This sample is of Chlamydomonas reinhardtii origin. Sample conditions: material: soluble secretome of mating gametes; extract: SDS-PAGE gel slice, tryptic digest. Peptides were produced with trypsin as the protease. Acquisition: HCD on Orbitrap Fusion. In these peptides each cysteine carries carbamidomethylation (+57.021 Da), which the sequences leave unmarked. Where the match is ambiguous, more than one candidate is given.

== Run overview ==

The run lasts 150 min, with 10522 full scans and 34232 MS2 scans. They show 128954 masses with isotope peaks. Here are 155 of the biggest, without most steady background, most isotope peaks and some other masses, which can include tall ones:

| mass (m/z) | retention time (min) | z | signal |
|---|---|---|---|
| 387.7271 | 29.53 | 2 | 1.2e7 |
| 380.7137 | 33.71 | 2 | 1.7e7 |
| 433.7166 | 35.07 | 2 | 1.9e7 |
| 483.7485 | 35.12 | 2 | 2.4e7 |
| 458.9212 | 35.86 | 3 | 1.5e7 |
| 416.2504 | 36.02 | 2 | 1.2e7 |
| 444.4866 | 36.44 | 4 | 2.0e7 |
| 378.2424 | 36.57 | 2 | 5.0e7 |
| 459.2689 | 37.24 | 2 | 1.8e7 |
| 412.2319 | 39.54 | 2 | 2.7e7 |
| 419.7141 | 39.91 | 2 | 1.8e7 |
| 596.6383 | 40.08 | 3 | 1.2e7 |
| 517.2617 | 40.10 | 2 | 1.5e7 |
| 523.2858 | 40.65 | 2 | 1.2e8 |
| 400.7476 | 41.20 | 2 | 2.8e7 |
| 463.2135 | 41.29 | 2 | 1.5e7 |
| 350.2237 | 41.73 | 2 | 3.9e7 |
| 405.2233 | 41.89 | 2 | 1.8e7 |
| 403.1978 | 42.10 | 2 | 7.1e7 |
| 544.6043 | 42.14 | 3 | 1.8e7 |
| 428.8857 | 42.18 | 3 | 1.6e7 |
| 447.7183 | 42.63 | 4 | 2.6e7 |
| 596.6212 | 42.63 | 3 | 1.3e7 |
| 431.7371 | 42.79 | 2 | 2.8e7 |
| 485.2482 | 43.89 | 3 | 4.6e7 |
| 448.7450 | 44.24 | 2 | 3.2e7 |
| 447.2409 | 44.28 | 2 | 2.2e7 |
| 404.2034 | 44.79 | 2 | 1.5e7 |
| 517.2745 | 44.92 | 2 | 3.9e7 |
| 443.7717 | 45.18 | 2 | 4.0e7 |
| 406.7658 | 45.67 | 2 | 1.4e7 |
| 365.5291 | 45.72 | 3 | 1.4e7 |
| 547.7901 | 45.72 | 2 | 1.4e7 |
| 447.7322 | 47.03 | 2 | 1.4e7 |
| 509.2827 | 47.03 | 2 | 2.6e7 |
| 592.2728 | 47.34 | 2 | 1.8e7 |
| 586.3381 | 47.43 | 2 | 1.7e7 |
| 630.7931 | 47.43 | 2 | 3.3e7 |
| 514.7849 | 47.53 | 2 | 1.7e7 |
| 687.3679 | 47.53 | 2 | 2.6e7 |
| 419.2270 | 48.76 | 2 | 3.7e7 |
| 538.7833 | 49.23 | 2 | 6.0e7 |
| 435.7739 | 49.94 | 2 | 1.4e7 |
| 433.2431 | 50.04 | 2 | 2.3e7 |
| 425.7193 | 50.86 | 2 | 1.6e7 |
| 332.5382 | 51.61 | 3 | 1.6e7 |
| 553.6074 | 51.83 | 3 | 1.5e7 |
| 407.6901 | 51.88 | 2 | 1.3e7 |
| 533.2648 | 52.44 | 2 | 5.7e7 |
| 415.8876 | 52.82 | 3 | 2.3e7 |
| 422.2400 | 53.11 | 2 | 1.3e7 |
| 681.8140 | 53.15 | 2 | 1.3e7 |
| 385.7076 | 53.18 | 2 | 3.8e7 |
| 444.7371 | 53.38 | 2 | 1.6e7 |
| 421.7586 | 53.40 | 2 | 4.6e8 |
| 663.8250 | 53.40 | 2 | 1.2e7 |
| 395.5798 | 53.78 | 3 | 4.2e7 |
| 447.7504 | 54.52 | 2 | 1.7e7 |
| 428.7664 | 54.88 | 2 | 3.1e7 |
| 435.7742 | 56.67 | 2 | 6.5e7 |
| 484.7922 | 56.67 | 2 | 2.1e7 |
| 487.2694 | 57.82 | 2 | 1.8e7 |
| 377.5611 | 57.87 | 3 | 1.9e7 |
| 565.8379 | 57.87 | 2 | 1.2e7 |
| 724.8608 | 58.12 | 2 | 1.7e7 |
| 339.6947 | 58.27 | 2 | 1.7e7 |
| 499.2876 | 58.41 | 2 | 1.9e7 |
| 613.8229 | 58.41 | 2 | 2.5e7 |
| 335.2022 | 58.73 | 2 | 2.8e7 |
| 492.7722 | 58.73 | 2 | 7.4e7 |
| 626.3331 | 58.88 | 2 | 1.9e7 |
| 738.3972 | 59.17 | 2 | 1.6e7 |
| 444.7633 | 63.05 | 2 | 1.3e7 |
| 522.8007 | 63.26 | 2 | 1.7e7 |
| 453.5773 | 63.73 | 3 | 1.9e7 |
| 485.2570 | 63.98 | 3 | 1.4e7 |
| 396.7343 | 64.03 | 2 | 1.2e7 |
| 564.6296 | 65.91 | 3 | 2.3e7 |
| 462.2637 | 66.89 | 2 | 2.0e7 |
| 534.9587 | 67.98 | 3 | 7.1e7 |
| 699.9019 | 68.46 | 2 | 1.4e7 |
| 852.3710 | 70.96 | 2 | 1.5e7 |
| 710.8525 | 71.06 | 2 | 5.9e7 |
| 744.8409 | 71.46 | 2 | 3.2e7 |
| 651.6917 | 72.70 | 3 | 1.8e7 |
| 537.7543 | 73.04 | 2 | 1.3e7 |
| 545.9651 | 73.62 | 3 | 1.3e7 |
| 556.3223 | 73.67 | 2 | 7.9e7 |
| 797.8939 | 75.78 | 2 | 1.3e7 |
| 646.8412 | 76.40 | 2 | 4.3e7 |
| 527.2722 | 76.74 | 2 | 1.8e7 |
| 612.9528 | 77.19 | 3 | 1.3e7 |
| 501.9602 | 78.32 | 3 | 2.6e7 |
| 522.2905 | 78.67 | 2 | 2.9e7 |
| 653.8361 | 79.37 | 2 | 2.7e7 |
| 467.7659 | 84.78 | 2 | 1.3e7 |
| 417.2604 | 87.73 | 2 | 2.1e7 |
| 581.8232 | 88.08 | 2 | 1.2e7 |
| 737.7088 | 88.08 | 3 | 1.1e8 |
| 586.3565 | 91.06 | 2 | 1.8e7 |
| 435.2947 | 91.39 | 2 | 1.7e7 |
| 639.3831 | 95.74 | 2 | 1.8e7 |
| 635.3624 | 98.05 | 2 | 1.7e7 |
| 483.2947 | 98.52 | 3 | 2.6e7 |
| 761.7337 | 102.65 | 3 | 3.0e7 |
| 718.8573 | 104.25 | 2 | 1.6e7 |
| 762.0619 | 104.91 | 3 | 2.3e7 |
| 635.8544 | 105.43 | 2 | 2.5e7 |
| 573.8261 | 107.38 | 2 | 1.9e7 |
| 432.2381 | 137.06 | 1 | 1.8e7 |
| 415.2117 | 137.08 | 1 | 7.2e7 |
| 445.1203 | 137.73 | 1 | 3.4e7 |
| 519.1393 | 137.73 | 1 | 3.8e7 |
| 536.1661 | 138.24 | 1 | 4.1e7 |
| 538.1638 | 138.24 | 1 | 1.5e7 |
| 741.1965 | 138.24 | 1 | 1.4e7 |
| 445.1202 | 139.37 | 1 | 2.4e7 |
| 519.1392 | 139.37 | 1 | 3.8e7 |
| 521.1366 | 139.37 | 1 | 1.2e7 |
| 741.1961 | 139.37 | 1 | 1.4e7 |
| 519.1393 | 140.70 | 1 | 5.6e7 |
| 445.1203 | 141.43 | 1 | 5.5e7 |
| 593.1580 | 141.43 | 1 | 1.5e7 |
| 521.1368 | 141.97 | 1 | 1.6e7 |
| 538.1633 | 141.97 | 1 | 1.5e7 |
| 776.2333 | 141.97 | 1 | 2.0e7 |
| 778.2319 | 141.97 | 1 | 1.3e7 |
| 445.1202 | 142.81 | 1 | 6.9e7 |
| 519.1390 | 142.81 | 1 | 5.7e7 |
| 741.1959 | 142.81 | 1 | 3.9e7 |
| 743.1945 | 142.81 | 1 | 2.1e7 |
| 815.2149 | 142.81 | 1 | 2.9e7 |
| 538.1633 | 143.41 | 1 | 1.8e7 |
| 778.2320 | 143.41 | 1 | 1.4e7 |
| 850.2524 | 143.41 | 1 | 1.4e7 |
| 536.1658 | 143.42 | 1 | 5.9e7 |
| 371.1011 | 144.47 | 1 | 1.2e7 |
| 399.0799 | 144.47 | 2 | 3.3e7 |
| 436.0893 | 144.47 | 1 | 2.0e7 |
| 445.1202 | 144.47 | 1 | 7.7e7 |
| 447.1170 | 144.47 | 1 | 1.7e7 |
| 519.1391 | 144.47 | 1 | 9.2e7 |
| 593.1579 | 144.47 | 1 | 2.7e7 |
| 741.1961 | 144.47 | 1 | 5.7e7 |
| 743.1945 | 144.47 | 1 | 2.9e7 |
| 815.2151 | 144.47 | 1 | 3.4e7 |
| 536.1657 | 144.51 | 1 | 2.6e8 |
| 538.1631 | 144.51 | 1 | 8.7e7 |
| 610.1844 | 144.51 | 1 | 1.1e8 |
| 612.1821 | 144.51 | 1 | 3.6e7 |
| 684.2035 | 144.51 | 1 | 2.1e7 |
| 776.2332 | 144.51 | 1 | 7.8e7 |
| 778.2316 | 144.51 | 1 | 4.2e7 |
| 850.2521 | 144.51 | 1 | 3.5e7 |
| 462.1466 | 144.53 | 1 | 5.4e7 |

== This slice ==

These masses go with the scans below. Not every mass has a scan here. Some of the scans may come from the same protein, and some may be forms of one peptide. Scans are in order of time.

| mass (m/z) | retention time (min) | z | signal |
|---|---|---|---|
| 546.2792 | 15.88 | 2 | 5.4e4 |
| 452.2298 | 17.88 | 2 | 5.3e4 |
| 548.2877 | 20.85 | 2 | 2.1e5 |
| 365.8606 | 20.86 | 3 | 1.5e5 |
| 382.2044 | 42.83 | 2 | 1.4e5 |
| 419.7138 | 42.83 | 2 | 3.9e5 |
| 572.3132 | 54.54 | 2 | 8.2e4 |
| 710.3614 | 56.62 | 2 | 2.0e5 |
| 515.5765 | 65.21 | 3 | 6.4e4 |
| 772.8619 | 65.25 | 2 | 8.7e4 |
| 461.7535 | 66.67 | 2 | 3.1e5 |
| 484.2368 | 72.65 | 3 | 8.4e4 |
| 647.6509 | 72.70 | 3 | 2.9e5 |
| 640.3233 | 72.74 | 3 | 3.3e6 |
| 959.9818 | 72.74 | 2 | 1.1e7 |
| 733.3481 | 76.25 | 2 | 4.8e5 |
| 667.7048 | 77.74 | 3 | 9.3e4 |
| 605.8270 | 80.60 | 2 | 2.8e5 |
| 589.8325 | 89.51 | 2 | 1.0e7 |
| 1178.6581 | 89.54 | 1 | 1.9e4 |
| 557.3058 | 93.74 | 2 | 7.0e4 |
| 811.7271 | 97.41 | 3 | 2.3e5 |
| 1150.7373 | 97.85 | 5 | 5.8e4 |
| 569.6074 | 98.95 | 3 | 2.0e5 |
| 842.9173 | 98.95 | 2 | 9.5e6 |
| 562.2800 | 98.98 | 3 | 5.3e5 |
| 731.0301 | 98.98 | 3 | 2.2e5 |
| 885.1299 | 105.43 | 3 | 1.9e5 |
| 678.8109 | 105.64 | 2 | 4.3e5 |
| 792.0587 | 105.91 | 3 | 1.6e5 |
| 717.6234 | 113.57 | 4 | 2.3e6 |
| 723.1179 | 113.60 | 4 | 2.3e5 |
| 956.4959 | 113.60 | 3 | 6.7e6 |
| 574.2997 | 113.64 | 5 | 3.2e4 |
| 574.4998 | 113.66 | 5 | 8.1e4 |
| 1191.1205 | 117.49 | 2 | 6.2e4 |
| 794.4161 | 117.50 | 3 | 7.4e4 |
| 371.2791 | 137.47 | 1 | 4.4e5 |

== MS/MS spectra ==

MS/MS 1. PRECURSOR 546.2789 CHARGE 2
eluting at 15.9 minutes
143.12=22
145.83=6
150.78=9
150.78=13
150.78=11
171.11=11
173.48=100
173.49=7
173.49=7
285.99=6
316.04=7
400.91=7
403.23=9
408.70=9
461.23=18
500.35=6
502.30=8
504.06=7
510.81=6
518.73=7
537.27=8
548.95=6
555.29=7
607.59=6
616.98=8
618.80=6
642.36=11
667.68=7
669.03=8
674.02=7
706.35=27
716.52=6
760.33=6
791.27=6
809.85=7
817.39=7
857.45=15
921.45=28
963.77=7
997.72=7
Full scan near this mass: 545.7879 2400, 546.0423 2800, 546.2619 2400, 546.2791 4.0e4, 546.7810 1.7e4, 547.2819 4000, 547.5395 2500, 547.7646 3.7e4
Ranking:
- AVSQGM[Oxidation]VGQAK, probability 90%
Source protein: RuvB-like helicase (CHLRE_10g442700v5, A8II71)
Ions assigned: 403.23: y4 | 502.30: y5 | 706.35: y7 | 921.45: y9 | 461.23: y9++ | 171.11: b2 | 642.36: y7-CH4SO | 817.39: y8-NH3 | 857.45: y9-CH4SO | 143.12: a2 | 537.27: prec-H2O++

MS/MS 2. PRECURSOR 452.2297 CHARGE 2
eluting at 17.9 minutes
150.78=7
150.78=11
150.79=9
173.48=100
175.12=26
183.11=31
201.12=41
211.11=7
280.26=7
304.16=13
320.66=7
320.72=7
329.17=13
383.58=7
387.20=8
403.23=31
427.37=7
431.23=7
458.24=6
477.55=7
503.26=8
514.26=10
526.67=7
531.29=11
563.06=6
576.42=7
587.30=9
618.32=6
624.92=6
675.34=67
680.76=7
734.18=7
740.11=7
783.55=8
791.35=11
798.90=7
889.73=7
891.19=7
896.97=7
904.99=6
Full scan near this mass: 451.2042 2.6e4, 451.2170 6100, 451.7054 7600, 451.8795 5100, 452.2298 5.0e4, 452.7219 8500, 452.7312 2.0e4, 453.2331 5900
Ranking:
- EVGSQVER, probability 98%
Source protein: Uncharacterized protein (CHLRE_16g684700v5, A0A2K3CUT7)
Ions assigned: 175.12: y1 | 304.16: y2 | 403.23: y3 | 531.29: y4 | 618.32: y5 | 675.34: y6 | 514.26: y4-NH3 | 329.17: y6-H2O++ | 211.11: b2-H2O | 201.12: a2

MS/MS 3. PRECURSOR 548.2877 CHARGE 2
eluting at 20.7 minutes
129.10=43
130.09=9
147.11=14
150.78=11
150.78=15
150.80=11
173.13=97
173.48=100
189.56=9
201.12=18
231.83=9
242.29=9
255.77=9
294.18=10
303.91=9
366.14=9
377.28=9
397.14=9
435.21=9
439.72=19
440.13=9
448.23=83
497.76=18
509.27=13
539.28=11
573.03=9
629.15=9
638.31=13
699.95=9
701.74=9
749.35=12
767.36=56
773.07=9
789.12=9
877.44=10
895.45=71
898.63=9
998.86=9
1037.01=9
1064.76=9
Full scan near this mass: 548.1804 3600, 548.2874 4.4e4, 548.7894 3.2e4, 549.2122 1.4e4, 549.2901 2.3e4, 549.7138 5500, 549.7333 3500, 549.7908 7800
Ranking:
- TVKEESQFK, probability 99%
Source protein: Oxygen-evolving enhancer protein 1, chloroplastic (PSBO, P12853)
Ions assigned: 147.11: y1 | 294.18: y2 | 509.27: y4 | 638.31: y5 | 767.36: y6 | 895.45: y7 | 448.23: y7++ | 497.76: y8++ | 201.12: b2 | 129.10: y1-H2O | 130.09: y1-NH3 | 749.35: y6-H2O | 877.44: y7-H2O | 439.72: y7-NH3++ | 173.13: a2 | 539.28: prec-H2O++

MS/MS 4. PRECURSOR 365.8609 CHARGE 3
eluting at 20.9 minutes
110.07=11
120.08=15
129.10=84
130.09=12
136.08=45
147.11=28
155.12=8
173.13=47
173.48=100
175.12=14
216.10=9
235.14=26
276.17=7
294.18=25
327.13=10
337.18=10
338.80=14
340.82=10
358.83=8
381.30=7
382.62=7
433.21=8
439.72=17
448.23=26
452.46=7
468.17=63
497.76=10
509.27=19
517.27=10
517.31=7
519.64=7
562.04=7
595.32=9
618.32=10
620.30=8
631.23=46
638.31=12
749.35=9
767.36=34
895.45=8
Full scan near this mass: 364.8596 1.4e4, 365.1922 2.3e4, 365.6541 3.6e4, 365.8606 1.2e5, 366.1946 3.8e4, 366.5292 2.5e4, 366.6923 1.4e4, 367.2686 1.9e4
Same neutral mass as scan 3, in a different charge state and at about the same time. Recurring here: scan 3's y1, y2, y4, y5, y6, y7, y7++ and y8++.
Ranking:
- TVKEESQFK, probability 99%
Source protein: Oxygen-evolving enhancer protein 1, chloroplastic (PSBO, P12853)
Ions assigned: 147.11: y1 | 294.18: y2 | 509.27: y4 | 638.31: y5 | 767.36: y6 | 895.45: y7 | 448.23: y7++ | 497.76: y8++ | 129.10: y1-H2O | 130.09: y1-NH3 | 276.17: y2-H2O | 620.30: y5-H2O | 749.35: y6-H2O | 439.72: y7-NH3++ | 173.13: a2 | 120.08: Imm-F

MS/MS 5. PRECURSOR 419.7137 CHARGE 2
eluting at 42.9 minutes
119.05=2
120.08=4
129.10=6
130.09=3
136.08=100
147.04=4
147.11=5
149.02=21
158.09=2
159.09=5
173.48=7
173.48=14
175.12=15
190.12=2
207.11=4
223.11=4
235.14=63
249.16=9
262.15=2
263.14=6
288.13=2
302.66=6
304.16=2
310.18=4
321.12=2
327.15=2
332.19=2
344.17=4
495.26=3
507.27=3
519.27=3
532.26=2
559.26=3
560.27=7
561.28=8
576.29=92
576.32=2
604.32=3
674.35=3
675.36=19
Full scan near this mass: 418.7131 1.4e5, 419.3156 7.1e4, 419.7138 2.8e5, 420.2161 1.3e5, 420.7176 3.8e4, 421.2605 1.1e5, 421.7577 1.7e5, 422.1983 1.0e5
Ranking:
- YVGGTWR, probability 99%
Source protein: PPM-type phosphatase domain-containing protein (CHLRE_08g365632v5, A0A2K3DGU8)
Ions assigned: 175.12: y1 | 519.27: y4 | 576.29: y5 | 675.36: y6 | 263.14: b2 | 158.09: y1-NH3 | 344.17: y2-NH3 | 559.26: y5-NH3 | 235.14: a2 | 288.13: internal-TW | 136.08: Imm-Y | 159.09: Imm-W

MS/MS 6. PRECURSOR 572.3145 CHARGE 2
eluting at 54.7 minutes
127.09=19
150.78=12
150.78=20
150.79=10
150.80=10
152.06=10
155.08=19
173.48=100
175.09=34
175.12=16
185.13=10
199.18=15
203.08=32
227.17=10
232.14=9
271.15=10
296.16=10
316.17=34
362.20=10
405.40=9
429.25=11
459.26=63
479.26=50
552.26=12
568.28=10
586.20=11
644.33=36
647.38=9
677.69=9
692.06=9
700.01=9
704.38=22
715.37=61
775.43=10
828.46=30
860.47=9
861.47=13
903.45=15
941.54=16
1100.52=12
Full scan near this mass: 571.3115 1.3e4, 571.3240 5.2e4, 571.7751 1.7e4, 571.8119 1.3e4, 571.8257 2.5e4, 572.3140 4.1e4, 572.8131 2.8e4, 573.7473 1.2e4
Ranking:
- AMLLAGQPGTGK, probability 99%
Source protein: RuvB-like helicase (CHLRE_10g442700v5, A8II71)
Ions assigned: 362.20: y4 | 459.26: y5 | 644.33: y7 | 715.37: y8 | 828.46: y9 | 941.54: y10 | 203.08: b2 | 316.17: b3 | 429.25: b4 | 175.09: a2 | 127.09: internal-PG-CO | 155.08: internal-PG | 185.13: internal-LA | 199.18: internal-LL-CO | 227.17: internal-LL

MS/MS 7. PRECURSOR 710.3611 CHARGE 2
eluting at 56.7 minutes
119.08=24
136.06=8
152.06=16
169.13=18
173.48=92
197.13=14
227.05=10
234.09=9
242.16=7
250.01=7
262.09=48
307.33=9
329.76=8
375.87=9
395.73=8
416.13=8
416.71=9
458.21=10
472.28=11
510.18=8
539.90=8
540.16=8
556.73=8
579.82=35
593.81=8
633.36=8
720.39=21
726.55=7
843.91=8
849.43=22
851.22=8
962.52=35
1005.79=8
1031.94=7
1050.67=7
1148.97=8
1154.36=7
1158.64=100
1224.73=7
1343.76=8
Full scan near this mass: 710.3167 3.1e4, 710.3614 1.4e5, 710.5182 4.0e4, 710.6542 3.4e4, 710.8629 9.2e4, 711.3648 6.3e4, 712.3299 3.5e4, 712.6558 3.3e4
Ranking:
- TCPVLESGTTNLK, probability 90%
Source protein: Oxygen-evolving enhancer protein 1, chloroplastic (PSBO, P12853)
Ions assigned: 633.36: y6 | 720.39: y7 | 849.43: y8 | 962.52: y9 | 1158.64: y11 | 579.82: y11++ | 262.09: b2 | 458.21: b4 | 416.71: y8-NH3++ | 234.09: a2 | 169.13: internal-PV-CO | 197.13: internal-PV

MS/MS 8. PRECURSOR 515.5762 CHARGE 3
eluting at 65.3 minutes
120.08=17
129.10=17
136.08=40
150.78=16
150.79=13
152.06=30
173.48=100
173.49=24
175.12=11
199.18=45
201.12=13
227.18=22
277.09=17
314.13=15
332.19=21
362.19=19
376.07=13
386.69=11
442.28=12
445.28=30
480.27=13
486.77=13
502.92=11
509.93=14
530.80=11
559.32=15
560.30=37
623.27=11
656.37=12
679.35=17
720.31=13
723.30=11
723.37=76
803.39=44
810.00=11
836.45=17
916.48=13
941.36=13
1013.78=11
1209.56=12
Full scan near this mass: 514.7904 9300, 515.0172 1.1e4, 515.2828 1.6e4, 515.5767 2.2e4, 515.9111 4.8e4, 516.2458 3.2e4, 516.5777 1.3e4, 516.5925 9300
Ranking:
- TTEM[Oxidation]ETIYDLGQK, probability 90%
Source protein: RuvB-like helicase (CHLRE_10g442700v5, A8II71)
Ions assigned: 332.19: y3 | 445.28: y4 | 560.30: y5 | 723.37: y6 | 362.19: y6++ | 836.45: y7 | 129.10: y1-H2O | 314.13: b3-H2O | 136.08: Imm-Y

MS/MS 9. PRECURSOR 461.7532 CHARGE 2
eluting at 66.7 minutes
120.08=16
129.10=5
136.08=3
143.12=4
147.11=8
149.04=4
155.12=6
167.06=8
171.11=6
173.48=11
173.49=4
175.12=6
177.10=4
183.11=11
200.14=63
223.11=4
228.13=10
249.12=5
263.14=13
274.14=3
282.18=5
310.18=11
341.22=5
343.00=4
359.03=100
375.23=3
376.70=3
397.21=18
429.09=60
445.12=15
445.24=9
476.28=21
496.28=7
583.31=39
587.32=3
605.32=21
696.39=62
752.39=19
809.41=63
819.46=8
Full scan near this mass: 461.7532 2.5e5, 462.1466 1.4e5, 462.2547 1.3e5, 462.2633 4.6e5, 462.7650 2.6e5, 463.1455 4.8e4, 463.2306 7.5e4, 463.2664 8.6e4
Ranking:
- IGFETSLR, probability 99%
Source protein: RuvB-like helicase (CHLRE_10g442700v5, A8II71)
Ions assigned: 175.12: y1 | 375.23: y3 | 476.28: y4 | 605.32: y5 | 752.39: y6 | 376.70: y6++ | 809.41: y7 | 171.11: b2 | 587.32: y5-H2O | 143.12: a2 | 120.08: Imm-F
Another precursor seems to contribute: NLLSVSYK, charge 2, m/z 462.26; its peaks: 147.11: y1 | 228.13: b2 | 310.18: y2 | 341.22: b3 | 397.21: y3 | 496.28: y4 | 583.31: y5 | 696.39: y6

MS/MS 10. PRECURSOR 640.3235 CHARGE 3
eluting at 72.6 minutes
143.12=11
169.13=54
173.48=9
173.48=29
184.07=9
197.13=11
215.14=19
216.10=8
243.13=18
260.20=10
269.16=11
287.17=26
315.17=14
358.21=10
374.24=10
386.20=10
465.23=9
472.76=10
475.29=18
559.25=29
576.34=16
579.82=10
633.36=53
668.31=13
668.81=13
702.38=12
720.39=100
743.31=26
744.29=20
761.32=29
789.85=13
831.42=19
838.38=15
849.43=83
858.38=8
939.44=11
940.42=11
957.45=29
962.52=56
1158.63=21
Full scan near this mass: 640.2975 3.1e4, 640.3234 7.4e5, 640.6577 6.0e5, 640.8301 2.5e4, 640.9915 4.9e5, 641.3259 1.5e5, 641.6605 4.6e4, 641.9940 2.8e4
Relative to scan 7, the neutral mass is about 499.24 Da heavier. Shared peaks include that scan's y6, y7, y8, y9, y11 and y11++. Shifted by that mass: that scan's b2 to 761.32 (b8 here), b4 to 957.45 (b10 here).
Ranking:
- GSGIANTCPVLESGTTNLK, probability 99%
Source protein: Oxygen-evolving enhancer protein 1, chloroplastic (PSBO, P12853)
Ions assigned: 260.20: y2 | 374.24: y3 | 475.29: y4 | 576.34: y5 | 633.36: y6 | 720.39: y7 | 849.43: y8 | 962.52: y9 | 1158.63: y11 | 579.82: y11++ | 315.17: b4 | 386.20: b5 | 761.32: b8 | 858.38: b9 | 957.45: b10 | 702.38: y7-H2O | 831.42: y8-H2O | 472.76: y9-H2O++ | 184.07: b3-H2O | 743.31: b8-H2O | 744.29: b8-NH3 | 939.44: b10-H2O | 940.42: b10-NH3 | 287.17: a4 | 358.21: a5 | 169.13: internal-PV-CO | 197.13: internal-PV | 215.14: internal-LE-CO | 216.10: internal-NT | 243.13: internal-LE

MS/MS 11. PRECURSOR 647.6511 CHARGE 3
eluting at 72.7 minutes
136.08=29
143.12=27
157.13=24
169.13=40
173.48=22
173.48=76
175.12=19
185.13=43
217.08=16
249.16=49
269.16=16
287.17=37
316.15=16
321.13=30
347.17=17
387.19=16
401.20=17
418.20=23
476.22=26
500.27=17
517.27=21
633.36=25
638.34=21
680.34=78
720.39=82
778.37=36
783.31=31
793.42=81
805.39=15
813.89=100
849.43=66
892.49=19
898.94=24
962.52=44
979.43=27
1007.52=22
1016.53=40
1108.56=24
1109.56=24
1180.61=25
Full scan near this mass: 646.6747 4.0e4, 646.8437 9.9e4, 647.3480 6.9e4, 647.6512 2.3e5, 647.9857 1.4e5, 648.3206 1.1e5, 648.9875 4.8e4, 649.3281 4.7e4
Ranking: no confident match

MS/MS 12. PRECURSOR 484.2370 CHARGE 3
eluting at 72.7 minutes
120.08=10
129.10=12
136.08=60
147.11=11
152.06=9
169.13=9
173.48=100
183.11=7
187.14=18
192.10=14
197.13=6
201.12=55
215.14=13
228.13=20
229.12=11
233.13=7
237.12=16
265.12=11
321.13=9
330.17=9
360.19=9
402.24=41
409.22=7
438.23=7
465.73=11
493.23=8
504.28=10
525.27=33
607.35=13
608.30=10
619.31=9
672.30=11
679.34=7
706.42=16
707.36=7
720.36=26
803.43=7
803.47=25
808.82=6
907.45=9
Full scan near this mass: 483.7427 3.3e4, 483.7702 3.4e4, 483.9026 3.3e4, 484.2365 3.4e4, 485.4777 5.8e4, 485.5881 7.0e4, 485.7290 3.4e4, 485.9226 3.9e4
Ranking:
- LTYTLDAM[Oxidation]SGSFK selected as M+1, probability 99%
Source protein: Oxygen-evolving enhancer protein 1, chloroplastic (PSBO, P12853)
Ions assigned: 147.11: y1 | 438.23: y4 | 525.27: y5 | 672.30: y6 | 215.14: b2 | 707.36: b6 | 129.10: y1-H2O | 608.30: y6-CH4SO | 679.34: y7-CH4SO | 907.45: y9-CH4SO | 197.13: b2-H2O | 360.19: b3-H2O | 187.14: a2 | 330.17: internal-TLD | 493.23: internal-YTLD | 120.08: Imm-F | 136.08: Imm-Y

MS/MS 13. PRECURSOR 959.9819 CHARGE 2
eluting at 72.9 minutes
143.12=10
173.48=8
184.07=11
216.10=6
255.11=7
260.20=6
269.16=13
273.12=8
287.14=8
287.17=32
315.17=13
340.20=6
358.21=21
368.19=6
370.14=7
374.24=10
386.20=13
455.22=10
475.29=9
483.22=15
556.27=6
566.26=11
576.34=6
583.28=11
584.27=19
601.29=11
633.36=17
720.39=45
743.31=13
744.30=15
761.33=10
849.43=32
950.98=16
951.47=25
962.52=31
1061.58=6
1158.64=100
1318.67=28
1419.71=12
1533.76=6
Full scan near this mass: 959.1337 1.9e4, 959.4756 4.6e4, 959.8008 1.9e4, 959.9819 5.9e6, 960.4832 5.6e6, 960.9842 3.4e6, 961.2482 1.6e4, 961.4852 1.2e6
The same neutral mass as scan 10, at another charge and at about the same time. The peaks in common include that scan's y3, y4, y5, y6, y7, y8, y9 and y11.
Ranking:
- GSGIANTCPVLESGTTNLK, probability 99%
Source protein: Oxygen-evolving enhancer protein 1, chloroplastic (PSBO, P12853)
Ions assigned: 260.20: y2 | 374.24: y3 | 475.29: y4 | 576.34: y5 | 633.36: y6 | 720.39: y7 | 849.43: y8 | 962.52: y9 | 1061.58: y10 | 1158.64: y11 | 1318.67: y12 | 1419.71: y13 | 1533.76: y14 | 315.17: b4 | 386.20: b5 | 601.29: b7 | 761.33: b8 | 184.07: b3-H2O | 368.19: b5-H2O | 483.22: b6-NH3 | 583.28: b7-H2O | 584.27: b7-NH3 | 743.31: b8-H2O | 744.30: b8-NH3 | 287.17: a4 | 358.21: a5 | 950.98: prec-H2O++ | 951.47: prec-NH3++ | 216.10: internal-NT | 287.14: internal-ANT

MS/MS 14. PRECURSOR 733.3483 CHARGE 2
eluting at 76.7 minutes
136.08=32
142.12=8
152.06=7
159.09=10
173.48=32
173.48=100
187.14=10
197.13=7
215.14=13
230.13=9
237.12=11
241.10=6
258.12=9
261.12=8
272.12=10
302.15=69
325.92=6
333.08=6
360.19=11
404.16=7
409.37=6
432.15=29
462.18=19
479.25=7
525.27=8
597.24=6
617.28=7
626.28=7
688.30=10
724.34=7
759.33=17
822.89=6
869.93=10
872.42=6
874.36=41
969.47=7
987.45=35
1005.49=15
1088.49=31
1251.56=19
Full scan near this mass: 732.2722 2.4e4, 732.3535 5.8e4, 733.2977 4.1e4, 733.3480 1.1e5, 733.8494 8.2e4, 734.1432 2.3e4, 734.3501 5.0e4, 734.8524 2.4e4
Ranking:
- LTYTLDAM[Dioxidation]SGSFK, probability 90%
Source protein: Oxygen-evolving enhancer protein 1, chloroplastic (PSBO, P12853)
Ions assigned: 525.27: y5 | 688.30: y6 | 759.33: y7 | 874.36: y8 | 987.45: y9 | 1088.49: y10 | 1251.56: y11 | 626.28: y11++ | 215.14: b2 | 479.25: b4 | 617.28: y11-H2O++ | 197.13: b2-H2O | 360.19: b3-H2O | 187.14: a2 | 724.34: prec-H2O++ | 136.08: Imm-Y

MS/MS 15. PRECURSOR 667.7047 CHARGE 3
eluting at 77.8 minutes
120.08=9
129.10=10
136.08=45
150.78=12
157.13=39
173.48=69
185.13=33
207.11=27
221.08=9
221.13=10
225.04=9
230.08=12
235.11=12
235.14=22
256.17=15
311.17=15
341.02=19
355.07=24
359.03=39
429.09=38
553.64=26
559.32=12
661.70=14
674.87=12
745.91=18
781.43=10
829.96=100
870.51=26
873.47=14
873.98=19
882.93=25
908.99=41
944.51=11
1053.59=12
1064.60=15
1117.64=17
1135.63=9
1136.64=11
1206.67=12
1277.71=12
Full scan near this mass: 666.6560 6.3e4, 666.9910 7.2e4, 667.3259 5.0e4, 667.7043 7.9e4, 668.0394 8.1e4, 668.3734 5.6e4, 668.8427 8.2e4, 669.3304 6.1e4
Ranking:
- LAASPAAAAAAAGHGAVVQLQR, probability 99%
Source protein: 5-methyltetrahydropteroyltriglutamate--homocysteine S-methyltransferase (CHLRE_03g180750v5, A8JH37)
Ions assigned: 870.51: y8 | 1064.60: y10 | 1135.63: y11 | 1206.67: y12 | 1277.71: y13 | 674.87: y14++ | 745.91: y16++ | 781.43: y17++ | 829.96: y18++ | 873.47: y19++ | 908.99: y20++ | 944.51: y21++ | 185.13: b2 | 256.17: b3 | 157.13: a2 | 661.70: prec-H2O+++ | 311.17: internal-PAAA | 873.98: y19++ iso1 | 1136.64: y11 iso1

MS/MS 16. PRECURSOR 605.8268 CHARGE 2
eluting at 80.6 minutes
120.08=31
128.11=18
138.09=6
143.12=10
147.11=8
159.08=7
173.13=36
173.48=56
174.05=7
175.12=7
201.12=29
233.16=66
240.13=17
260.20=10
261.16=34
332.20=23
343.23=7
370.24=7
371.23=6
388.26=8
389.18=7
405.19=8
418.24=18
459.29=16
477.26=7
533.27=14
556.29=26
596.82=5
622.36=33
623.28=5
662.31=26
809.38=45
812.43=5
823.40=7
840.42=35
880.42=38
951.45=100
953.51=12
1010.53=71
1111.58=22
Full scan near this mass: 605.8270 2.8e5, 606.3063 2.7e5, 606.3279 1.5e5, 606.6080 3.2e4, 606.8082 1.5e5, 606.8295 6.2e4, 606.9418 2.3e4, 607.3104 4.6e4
Ranking:
- VTGLW[Dioxidation]YAQLK, probability 90%
Source protein: Oxygen-evolving enhancer protein 1, chloroplastic (PSBO, P12853)
Ions assigned: 147.11: y1 | 260.20: y2 | 388.26: y3 | 459.29: y4 | 622.36: y5 | 840.42: y6 | 953.51: y7 | 477.26: y7++ | 1010.53: y8 | 1111.58: y9 | 556.29: y9++ | 201.12: b2 | 371.23: b4 | 823.40: b7 | 951.45: b8 | 370.24: y3-H2O | 240.13: b3-H2O | 173.13: a2 | 343.23: a4 | 596.82: prec-H2O++ | 159.08: internal-TG | 389.18: internal-GLW[Dioxidation]

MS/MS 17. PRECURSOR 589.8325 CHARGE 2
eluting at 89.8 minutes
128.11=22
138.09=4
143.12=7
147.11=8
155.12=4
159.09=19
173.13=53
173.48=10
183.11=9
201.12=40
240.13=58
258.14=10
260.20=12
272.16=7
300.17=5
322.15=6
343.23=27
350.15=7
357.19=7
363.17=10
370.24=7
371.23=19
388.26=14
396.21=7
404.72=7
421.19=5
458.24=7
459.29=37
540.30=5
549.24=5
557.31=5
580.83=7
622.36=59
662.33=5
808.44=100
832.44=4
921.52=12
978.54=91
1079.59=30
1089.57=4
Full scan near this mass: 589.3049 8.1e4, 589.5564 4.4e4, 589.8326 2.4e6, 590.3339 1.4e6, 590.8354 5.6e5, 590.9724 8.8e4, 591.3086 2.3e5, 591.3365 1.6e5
Relative to scan 16, the neutral mass is about 31.99 Da lighter. Recurring here: that scan's b2, b4, y1, y2, y3, y4 and y5. Moved by the same mass, divided by the ion's charge: scan 16's y6 to 808.44, y7 to 921.52, y8 to 978.54, y9 to 1079.59, y9++ to 540.30.
Ranking:
- VTGLWYAQLK, probability 99%
Source protein: Oxygen-evolving enhancer protein 1, chloroplastic (PSBO, P12853)
Ions assigned: 147.11: y1 | 260.20: y2 | 388.26: y3 | 459.29: y4 | 622.36: y5 | 808.44: y6 | 404.72: y6++ | 921.52: y7 | 978.54: y8 | 1079.59: y9 | 540.30: y9++ | 201.12: b2 | 258.14: b3 | 371.23: b4 | 557.31: b5 | 370.24: y3-H2O | 396.21: y6-NH3++ | 183.11: b2-H2O | 240.13: b3-H2O | 173.13: a2 | 343.23: a4 | 580.83: prec-H2O++ | 272.16: internal-TGL | 300.17: internal-LW | 322.15: internal-WY-CO | 350.15: internal-WY | 357.19: internal-GLW | 363.17: internal-YAQ | 421.19: internal-WYA | 458.24: internal-TGLW | 549.24: internal-WYAQ | 159.09: Imm-W

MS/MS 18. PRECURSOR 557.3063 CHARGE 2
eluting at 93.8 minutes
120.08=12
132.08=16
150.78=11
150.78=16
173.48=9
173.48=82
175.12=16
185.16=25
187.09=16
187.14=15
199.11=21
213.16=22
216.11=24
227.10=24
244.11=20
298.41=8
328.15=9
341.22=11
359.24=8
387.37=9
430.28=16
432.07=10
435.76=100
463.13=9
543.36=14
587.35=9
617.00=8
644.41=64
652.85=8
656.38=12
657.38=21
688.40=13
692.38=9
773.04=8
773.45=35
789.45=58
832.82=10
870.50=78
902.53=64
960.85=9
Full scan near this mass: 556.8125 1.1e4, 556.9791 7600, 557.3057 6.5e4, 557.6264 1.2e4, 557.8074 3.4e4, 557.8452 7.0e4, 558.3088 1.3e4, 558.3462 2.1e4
Ranking:
- GWPETIAALR, probability 99%
Source protein: 5-methyltetrahydropteroyltriglutamate--homocysteine S-methyltransferase (CHLRE_03g180750v5, A8JH37)
Ions assigned: 175.12: y1 | 359.24: y3 | 430.28: y4 | 543.36: y5 | 644.41: y6 | 773.45: y7 | 870.50: y8 | 435.76: y8++ | 244.11: b2 | 216.11: a2 | 199.11: internal-PE-CO | 227.10: internal-PE | 328.15: internal-PET
Another precursor seems to contribute: VLITTDLLAR, charge 2, m/z 557.85; its peaks: 213.16: b2 | 587.35: y5 | 688.40: y6 | 789.45: y7 | 902.53: y8

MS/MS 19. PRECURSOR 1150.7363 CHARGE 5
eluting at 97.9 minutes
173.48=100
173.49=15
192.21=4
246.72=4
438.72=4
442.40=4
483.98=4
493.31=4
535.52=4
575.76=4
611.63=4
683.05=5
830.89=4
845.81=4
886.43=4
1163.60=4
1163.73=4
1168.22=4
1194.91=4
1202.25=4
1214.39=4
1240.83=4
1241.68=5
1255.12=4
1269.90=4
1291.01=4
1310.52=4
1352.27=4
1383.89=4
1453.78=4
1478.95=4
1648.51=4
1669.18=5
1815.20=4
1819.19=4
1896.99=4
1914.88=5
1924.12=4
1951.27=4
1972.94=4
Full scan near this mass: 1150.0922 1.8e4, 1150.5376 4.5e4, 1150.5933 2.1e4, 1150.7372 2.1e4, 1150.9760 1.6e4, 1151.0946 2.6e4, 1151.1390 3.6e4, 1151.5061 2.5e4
Ranking: unidentified

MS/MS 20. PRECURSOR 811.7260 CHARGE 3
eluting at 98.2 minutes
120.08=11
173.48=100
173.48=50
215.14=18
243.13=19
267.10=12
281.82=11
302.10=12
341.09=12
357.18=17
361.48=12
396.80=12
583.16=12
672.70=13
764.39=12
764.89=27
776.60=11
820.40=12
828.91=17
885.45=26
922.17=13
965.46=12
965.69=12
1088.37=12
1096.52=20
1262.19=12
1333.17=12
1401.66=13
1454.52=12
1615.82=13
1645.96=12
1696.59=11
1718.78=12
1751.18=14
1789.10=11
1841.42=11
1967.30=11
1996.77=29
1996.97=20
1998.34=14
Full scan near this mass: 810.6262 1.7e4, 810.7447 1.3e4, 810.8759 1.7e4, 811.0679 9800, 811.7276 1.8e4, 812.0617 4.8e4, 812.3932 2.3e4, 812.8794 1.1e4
Ranking:
- LENFCIEPTSFTVKEESQFK, probability 90%
Source protein: Oxygen-evolving enhancer protein 1, chloroplastic (PSBO, P12853)
Ions assigned: 764.39: y13++ | 828.91: y14++ | 885.45: y15++ | 965.46: y16++ | 243.13: b2 | 357.18: b3 | 820.40: y14-NH3++ | 215.14: a2 | 120.08: Imm-F

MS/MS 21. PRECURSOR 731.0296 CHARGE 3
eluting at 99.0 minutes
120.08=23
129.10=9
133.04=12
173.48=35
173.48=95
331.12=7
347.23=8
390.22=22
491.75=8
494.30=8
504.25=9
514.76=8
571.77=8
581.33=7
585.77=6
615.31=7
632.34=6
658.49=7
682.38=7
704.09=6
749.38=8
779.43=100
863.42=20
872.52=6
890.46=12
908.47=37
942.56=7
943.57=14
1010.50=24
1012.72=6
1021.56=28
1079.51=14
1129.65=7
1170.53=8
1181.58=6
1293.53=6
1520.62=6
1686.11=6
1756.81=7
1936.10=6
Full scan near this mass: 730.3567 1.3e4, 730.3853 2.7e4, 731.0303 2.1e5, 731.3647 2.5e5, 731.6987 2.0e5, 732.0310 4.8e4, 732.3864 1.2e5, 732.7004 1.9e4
Ranking:
- AGSYKLENFCIEPTSFTVK, probability 99%
Source protein: Oxygen-evolving enhancer protein 1, chloroplastic (PSBO, P12853)
Ions assigned: 347.23: y3 | 494.30: y4 | 581.33: y5 | 682.38: y6 | 779.43: y7 | 390.22: y7++ | 908.47: y8 | 1021.56: y9 | 1181.58: y10 | 749.38: b7 | 863.42: b8 | 1010.50: b9 | 1170.53: b10 | 585.77: b10++ | 129.10: y1-H2O | 890.46: y8-H2O | 504.25: internal-LENF | 120.08: Imm-F | 133.04: Imm-C(cam)

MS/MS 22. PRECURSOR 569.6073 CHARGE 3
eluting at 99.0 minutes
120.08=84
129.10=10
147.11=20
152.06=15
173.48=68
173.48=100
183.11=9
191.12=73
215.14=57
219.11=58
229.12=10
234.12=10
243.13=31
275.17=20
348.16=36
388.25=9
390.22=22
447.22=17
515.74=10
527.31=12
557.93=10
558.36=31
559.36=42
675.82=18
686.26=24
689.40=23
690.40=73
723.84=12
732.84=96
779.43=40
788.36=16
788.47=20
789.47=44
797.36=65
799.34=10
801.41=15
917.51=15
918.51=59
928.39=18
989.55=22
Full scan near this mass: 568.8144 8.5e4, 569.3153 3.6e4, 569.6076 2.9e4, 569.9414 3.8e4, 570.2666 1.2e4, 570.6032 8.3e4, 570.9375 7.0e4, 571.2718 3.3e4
Ranking: no peptide assigned

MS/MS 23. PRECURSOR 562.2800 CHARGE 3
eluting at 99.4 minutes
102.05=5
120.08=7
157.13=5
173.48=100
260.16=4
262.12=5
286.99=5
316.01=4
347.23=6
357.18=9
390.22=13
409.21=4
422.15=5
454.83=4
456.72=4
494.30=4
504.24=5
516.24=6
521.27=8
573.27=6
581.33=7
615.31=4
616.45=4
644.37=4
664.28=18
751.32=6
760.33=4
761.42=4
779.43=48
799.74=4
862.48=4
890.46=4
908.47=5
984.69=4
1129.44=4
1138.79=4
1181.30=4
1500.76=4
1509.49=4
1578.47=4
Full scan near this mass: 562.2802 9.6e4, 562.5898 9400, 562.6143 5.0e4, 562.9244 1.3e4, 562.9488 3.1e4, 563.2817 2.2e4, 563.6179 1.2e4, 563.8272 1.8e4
Compared with scan 21, this peptide measures about 506.25 Da lighter. Recurring here: that scan's y3, y4, y5, y7, y7++ and y8. Shifted by that mass: that scan's b8 to 357.18 (b3 here), b9 to 504.24 (b4 here), b10 to 664.28 (b5 here).
Ranking:
- LENFCIEPTSFTVK, probability 99%
Source protein: Oxygen-evolving enhancer protein 1, chloroplastic (PSBO, P12853)
Ions assigned: 347.23: y3 | 494.30: y4 | 581.33: y5 | 779.43: y7 | 390.22: y7++ | 908.47: y8 | 357.18: b3 | 504.24: b4 | 664.28: b5 | 761.42: y7-H2O | 890.46: y8-H2O | 760.33: b6-NH3 | 422.15: internal-NFC | 102.05: Imm-E | 120.08: Imm-F

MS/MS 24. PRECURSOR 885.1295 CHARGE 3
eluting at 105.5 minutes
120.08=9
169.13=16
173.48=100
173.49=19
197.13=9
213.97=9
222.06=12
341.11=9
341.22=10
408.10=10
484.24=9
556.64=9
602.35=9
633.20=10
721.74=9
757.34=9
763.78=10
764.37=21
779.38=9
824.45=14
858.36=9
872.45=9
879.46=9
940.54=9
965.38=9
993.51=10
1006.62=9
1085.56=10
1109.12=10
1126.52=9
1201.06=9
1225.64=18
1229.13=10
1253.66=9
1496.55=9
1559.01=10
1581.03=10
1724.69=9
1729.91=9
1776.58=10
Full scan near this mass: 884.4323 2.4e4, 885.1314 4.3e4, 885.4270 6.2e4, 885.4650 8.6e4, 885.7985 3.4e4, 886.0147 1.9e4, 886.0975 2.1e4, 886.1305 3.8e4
Ranking:
- PVTGEIAGVFESIQPSDTDLGAKPPK, probability 60%
Source protein: Oxygen-evolving enhancer protein 1, chloroplastic (PSBO, P12853), if the peptide is right
Ions assigned: 341.22: y3 | 1225.64: y12 | 993.51: y19++ | 1085.56: y21++ | 1229.13: y24++ | 197.13: b2 | 484.24: b5 | 824.45: b9 | 169.13: a2 | 879.46: prec-NH3+++ | 120.08: Imm-F

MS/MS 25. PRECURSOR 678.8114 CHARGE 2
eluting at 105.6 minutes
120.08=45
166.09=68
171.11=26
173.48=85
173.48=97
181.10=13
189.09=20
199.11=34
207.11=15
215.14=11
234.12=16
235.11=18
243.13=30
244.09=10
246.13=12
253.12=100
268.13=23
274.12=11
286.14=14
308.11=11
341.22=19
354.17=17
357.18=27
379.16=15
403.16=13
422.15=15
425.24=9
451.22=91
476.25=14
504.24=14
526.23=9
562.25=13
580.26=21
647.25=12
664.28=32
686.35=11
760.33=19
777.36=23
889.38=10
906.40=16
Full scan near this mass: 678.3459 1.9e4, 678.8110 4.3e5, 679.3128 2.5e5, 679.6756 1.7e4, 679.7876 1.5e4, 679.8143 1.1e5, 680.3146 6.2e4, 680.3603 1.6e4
Against scan 23, this peptide measures about 328.21 Da lighter. Recurring here: that scan's b3, b4 and b5. Shifted by that mass: scan 23's y4 to 166.09 (y1 here), y5 to 253.12 (y2 here), y7 to 451.22 (y4 here), y8 to 580.26 (y5 here).
Ranking:
- LENFCIEPTSF, probability 99%
Source protein: Oxygen-evolving enhancer protein 1, chloroplastic (PSBO, P12853)
Ions assigned: 166.09: y1 | 253.12: y2 | 354.17: y3 | 451.22: y4 | 580.26: y5 | 243.13: b2 | 357.18: b3 | 504.24: b4 | 664.28: b5 | 777.36: b6 | 906.40: b7 | 235.11: y2-H2O | 562.25: y5-H2O | 647.25: b5-NH3 | 760.33: b6-NH3 | 889.38: b7-NH3 | 215.14: a2 | 476.25: a4 | 171.11: internal-PT-CO | 181.10: internal-PT-H2O | 189.09: internal-TS | 199.11: internal-PT | 244.09: internal-EN | 246.13: internal-CI-CO | 268.13: internal-PTS-H2O | 274.12: internal-CI | 286.14: internal-PTS | 308.11: internal-FC | 403.16: internal-CIE | 422.15: internal-NFC | 120.08: Imm-F

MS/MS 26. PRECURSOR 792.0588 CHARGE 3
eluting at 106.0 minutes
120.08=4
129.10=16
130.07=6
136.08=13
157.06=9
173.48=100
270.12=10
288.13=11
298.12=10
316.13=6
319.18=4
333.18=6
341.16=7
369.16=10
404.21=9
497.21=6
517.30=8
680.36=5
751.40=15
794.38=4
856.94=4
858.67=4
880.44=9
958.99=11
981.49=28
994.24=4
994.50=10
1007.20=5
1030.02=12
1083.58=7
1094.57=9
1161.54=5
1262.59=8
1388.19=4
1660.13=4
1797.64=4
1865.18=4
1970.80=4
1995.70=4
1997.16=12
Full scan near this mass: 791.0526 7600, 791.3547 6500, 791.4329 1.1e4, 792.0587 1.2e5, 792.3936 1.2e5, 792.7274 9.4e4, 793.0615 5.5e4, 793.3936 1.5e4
Ranking:
- EWAAGFKPEYTITEAYLAADK, probability 99%
Source protein: PPM-type phosphatase domain-containing protein (CHLRE_08g365632v5, A0A2K3DGU8)
Ions assigned: 333.18: y3 | 404.21: y4 | 517.30: y5 | 680.36: y6 | 751.40: y7 | 880.44: y8 | 981.49: y9 | 1094.57: y10 | 856.94: y15++ | 958.99: y17++ | 994.50: y18++ | 1030.02: y19++ | 316.13: b2 | 129.10: y1-H2O | 298.12: b2-H2O | 369.16: b3-H2O | 497.21: b5-H2O | 1161.54: b10-H2O | 1262.59: b11-H2O | 288.13: a2 | 120.08: Imm-F | 136.08: Imm-Y

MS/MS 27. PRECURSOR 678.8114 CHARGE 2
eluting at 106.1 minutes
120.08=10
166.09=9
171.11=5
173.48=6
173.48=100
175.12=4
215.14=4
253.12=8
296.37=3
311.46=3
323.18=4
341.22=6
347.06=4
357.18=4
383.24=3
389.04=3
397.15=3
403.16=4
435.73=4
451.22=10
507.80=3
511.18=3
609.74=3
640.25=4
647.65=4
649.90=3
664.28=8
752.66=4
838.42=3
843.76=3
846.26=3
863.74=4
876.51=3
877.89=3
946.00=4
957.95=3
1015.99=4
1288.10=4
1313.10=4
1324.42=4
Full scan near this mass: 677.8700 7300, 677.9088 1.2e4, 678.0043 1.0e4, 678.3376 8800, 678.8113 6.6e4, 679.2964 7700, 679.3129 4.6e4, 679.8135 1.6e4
Same precursor as scan 25. The peaks in common include scan 25's b3, b5, y1, y2 and y4.
Ranking:
- LENFCIEPTSF, probability 99%
Source protein: Oxygen-evolving enhancer protein 1, chloroplastic (PSBO, P12853)
Ions assigned: 166.09: y1 | 253.12: y2 | 451.22: y4 | 357.18: b3 | 664.28: b5 | 215.14: a2 | 120.08: Imm-F

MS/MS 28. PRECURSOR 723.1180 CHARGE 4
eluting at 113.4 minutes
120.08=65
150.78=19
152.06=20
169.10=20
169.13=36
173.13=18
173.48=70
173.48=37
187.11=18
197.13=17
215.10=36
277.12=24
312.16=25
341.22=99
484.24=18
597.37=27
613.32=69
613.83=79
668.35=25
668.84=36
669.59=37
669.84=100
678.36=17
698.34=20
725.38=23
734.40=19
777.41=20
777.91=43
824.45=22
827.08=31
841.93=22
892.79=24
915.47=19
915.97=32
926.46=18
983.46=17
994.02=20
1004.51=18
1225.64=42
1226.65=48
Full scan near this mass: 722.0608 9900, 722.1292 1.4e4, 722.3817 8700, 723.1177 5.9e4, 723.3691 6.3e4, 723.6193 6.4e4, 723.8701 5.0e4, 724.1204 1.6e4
Ranking:
- VDPVTGEIAGVFESIQPSDTDLGAKPPK and a sodium ion in place of a proton (+21.982 Da), position not fixed by the fragments, probability 40%
Source protein: Oxygen-evolving enhancer protein 1, chloroplastic (PSBO, P12853), if the peptide is right
Ions assigned: 341.22: y3 | 597.37: y6 | 1225.64: y12 | 613.32: y12++ | 777.41: y15++ | 926.46: y17++ | 1004.51: y19++ | 827.08: y24+++ | 669.59: y26++++ | 215.10: b2 | 312.16: b3 | 698.34: b7 | 668.35: y13-H2O++ | 668.84: y13-NH3++ | 725.38: y14-NH3++ | 187.11: a2 | 169.13: internal-PV-CO | 197.13: internal-PV | 484.24: internal-PVTGE | 120.08: Imm-F | 613.83: y12++ iso1 | 669.84: y26++++ iso1 | 1226.65: y12 iso1

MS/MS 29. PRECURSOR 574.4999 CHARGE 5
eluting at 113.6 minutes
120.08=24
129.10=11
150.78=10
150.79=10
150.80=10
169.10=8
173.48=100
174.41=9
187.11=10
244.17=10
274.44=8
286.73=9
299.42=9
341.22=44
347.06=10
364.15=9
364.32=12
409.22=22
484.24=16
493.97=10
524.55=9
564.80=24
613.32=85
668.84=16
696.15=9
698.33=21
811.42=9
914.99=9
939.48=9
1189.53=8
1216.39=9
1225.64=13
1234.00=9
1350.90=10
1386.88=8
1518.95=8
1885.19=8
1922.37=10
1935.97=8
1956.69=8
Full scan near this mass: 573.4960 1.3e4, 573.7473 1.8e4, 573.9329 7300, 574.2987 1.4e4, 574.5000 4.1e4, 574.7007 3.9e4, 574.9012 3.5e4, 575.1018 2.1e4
Ranking:
- VDPVTGEIAGVFESIQPSDTDLGAKPPK selected as M+1, probability 90%
Source protein: Oxygen-evolving enhancer protein 1, chloroplastic (PSBO, P12853)
Ions assigned: 244.17: y2 | 341.22: y3 | 564.80: y11++ | 1225.64: y12 | 613.32: y12++ | 409.22: y12+++ | 698.33: b7 | 811.42: b8 | 939.48: b10 | 129.10: y1-H2O | 668.84: y13-NH3++ | 187.11: a2 | 364.15: internal-FES | 484.24: internal-PVTGE | 120.08: Imm-F

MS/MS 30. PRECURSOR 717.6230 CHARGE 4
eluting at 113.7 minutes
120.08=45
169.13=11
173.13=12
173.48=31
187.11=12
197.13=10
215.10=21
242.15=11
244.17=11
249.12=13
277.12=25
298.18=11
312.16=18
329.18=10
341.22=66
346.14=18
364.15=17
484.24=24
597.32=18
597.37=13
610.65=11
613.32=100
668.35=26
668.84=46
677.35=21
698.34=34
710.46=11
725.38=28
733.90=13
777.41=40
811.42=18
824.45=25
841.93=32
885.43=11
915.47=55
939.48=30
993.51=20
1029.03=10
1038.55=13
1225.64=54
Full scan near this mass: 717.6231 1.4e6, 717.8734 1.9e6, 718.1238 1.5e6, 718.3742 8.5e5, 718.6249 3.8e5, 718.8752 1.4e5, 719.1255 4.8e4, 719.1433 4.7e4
Ranking:
- VDPVTGEIAGVFESIQPSDTDLGAKPPK, probability 99%
Source protein: Oxygen-evolving enhancer protein 1, chloroplastic (PSBO, P12853)
Ions assigned: 244.17: y2 | 341.22: y3 | 597.37: y6 | 710.46: y7 | 1225.64: y12 | 613.32: y12++ | 677.35: y13++ | 733.90: y14++ | 777.41: y15++ | 841.93: y16++ | 915.47: y17++ | 610.65: y17+++ | 993.51: y19++ | 1029.03: y20++ | 215.10: b2 | 312.16: b3 | 698.34: b7 | 811.42: b8 | 939.48: b10 | 1038.55: b11 | 668.35: y13-H2O++ | 668.84: y13-NH3++ | 725.38: y14-NH3++ | 187.11: a2 | 169.13: internal-PV-CO | 197.13: internal-PV | 242.15: internal-IQ | 249.12: internal-FE-CO | 277.12: internal-FE | 298.18: internal-PVT | 329.18: internal-SIQ | 346.14: internal-FES-H2O | 364.15: internal-FES | 484.24: internal-PVTGE | 597.32: internal-PVTGEI | 120.08: Imm-F

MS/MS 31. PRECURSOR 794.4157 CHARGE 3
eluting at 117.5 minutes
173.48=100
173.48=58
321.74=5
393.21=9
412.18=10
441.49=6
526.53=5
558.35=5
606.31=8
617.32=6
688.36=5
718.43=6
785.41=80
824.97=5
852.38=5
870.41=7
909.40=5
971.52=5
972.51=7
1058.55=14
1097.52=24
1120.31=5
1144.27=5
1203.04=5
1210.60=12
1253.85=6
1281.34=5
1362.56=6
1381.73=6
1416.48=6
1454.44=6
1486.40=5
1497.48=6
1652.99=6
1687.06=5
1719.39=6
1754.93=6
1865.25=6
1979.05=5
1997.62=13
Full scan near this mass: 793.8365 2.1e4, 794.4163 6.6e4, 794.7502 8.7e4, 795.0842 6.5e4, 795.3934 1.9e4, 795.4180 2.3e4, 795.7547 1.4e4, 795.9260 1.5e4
Ranking:
- GGGGGLDNAGLVELLSSVPAGADLNK, probability 90%
Source protein: PPM-type phosphatase domain-containing protein (CHLRE_08g365632v5, A0A2K3DGU8)
Ions assigned: 617.32: y6 | 688.36: y7 | 785.41: y8 | 393.21: y8++ | 971.52: y10 | 1058.55: y11 | 1097.52: b13 | 1210.60: b14 | 852.38: b11-NH3 | 412.18: internal-PAGAD

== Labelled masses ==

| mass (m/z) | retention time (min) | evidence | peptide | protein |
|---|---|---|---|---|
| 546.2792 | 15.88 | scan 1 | AVSQGM[Oxidation]VGQAK | RuvB-like helicase (A8II71) |
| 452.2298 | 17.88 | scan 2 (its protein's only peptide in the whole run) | EVGSQVER | Uncharacterized protein (A0A2K3CUT7) (rests on one peptide) |
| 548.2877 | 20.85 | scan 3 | TVKEESQFK | PSBO |
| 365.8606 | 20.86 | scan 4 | TVKEESQFK | PSBO |
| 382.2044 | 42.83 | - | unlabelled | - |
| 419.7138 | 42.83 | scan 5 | YVGGTWR | PPM-type phosphatase domain-containing protein (A0A2K3DGU8) |
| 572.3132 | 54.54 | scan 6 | AMLLAGQPGTGK | RuvB-like helicase (A8II71) |
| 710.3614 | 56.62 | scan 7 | TCPVLESGTTNLK | PSBO |
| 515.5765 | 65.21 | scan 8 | TTEM[Oxidation]ETIYDLGQK | RuvB-like helicase (A8II71) |
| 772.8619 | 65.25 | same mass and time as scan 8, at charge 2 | TTEM[Oxidation]ETIYDLGQK | RuvB-like helicase (A8II71) |
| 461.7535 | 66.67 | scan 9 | IGFETSLR | RuvB-like helicase (A8II71) |
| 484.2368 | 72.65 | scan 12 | LTYTLDAM[Oxidation]SGSFK selected as M+1 | PSBO |
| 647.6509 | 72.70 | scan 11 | unlabelled | - |
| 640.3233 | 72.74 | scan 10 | GSGIANTCPVLESGTTNLK | PSBO |
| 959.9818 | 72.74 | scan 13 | GSGIANTCPVLESGTTNLK | PSBO |
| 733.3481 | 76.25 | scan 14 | LTYTLDAM[Dioxidation]SGSFK | PSBO |
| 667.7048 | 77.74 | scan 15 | LAASPAAAAAAAGHGAVVQLQR | 5-methyltetrahydropteroyltriglutamate--homocysteine S-methyltransferase (A8JH37) |
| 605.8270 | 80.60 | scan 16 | VTGLW[Dioxidation]YAQLK | PSBO |
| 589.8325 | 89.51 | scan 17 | VTGLWYAQLK | PSBO |
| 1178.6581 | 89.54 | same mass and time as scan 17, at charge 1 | VTGLWYAQLK | PSBO |
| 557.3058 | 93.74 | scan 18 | GWPETIAALR | 5-methyltetrahydropteroyltriglutamate--homocysteine S-methyltransferase (A8JH37) |
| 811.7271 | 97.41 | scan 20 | LENFCIEPTSFTVKEESQFK | PSBO |
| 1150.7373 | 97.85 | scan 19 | unlabelled | - |
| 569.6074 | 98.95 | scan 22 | unlabelled | - |
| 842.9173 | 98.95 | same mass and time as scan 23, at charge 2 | LENFCIEPTSFTVK | PSBO |
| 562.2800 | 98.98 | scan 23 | LENFCIEPTSFTVK | PSBO |
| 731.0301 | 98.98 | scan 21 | AGSYKLENFCIEPTSFTVK | PSBO |
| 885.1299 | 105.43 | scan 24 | PVTGEIAGVFESIQPSDTDLGAKPPK (uncertain) | PSBO, if the peptide is right |
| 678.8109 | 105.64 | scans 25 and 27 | LENFCIEPTSF | PSBO |
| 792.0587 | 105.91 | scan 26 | EWAAGFKPEYTITEAYLAADK | PPM-type phosphatase domain-containing protein (A0A2K3DGU8) |
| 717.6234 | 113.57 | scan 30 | VDPVTGEIAGVFESIQPSDTDLGAKPPK | PSBO |
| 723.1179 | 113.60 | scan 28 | VDPVTGEIAGVFESIQPSDTDLGAKPPK with a sodium ion in place of a proton (+21.982 Da) (unlocalised) (only a guess) | PSBO, if the peptide is right |
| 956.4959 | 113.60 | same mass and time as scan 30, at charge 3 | VDPVTGEIAGVFESIQPSDTDLGAKPPK | PSBO |
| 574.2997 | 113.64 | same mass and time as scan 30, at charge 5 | VDPVTGEIAGVFESIQPSDTDLGAKPPK | PSBO |
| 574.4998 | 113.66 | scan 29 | VDPVTGEIAGVFESIQPSDTDLGAKPPK selected as M+1 | PSBO |
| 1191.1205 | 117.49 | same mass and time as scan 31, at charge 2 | GGGGGLDNAGLVELLSSVPAGADLNK | PPM-type phosphatase domain-containing protein (A0A2K3DGU8) |
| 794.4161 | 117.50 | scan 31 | GGGGGLDNAGLVELLSSVPAGADLNK | PPM-type phosphatase domain-containing protein (A0A2K3DGU8) |
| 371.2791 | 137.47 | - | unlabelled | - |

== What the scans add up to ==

- Scans 1, 6, 8 and 9: 4 peptides of RuvB-like helicase (CHLRE_10g442700v5, A8II71). These scans cover residues 40-50, 71-82, 164-176 and 392-399 of its 465 residues.
- Scans 3, 4, 7, 10, 12, 13, 14, 16, 17, 20, 21, 23, 25, 27, 29 and 30: 10 peptides of Oxygen-evolving enhancer protein 1, chloroplastic (PSBO, P12853). These scans cover residues 67-85, 89-113, 128-140, 251-278 and 282-291 of its 291 residues. Scans 24 and 28 may belong here too.
- Scans 5, 26 and 31: 3 peptides of PPM-type phosphatase domain-containing protein (CHLRE_08g365632v5, A0A2K3DGU8). These scans cover residues 101-121, 212-218 and 288-313 of its 341 residues.
- Scans 15 and 18: 2 peptides of 5-methyltetrahydropteroyltriglutamate--homocysteine S-methyltransferase (CHLRE_03g180750v5, A8JH37). These scans cover residues 386-407 and 755-764 of its 815 residues.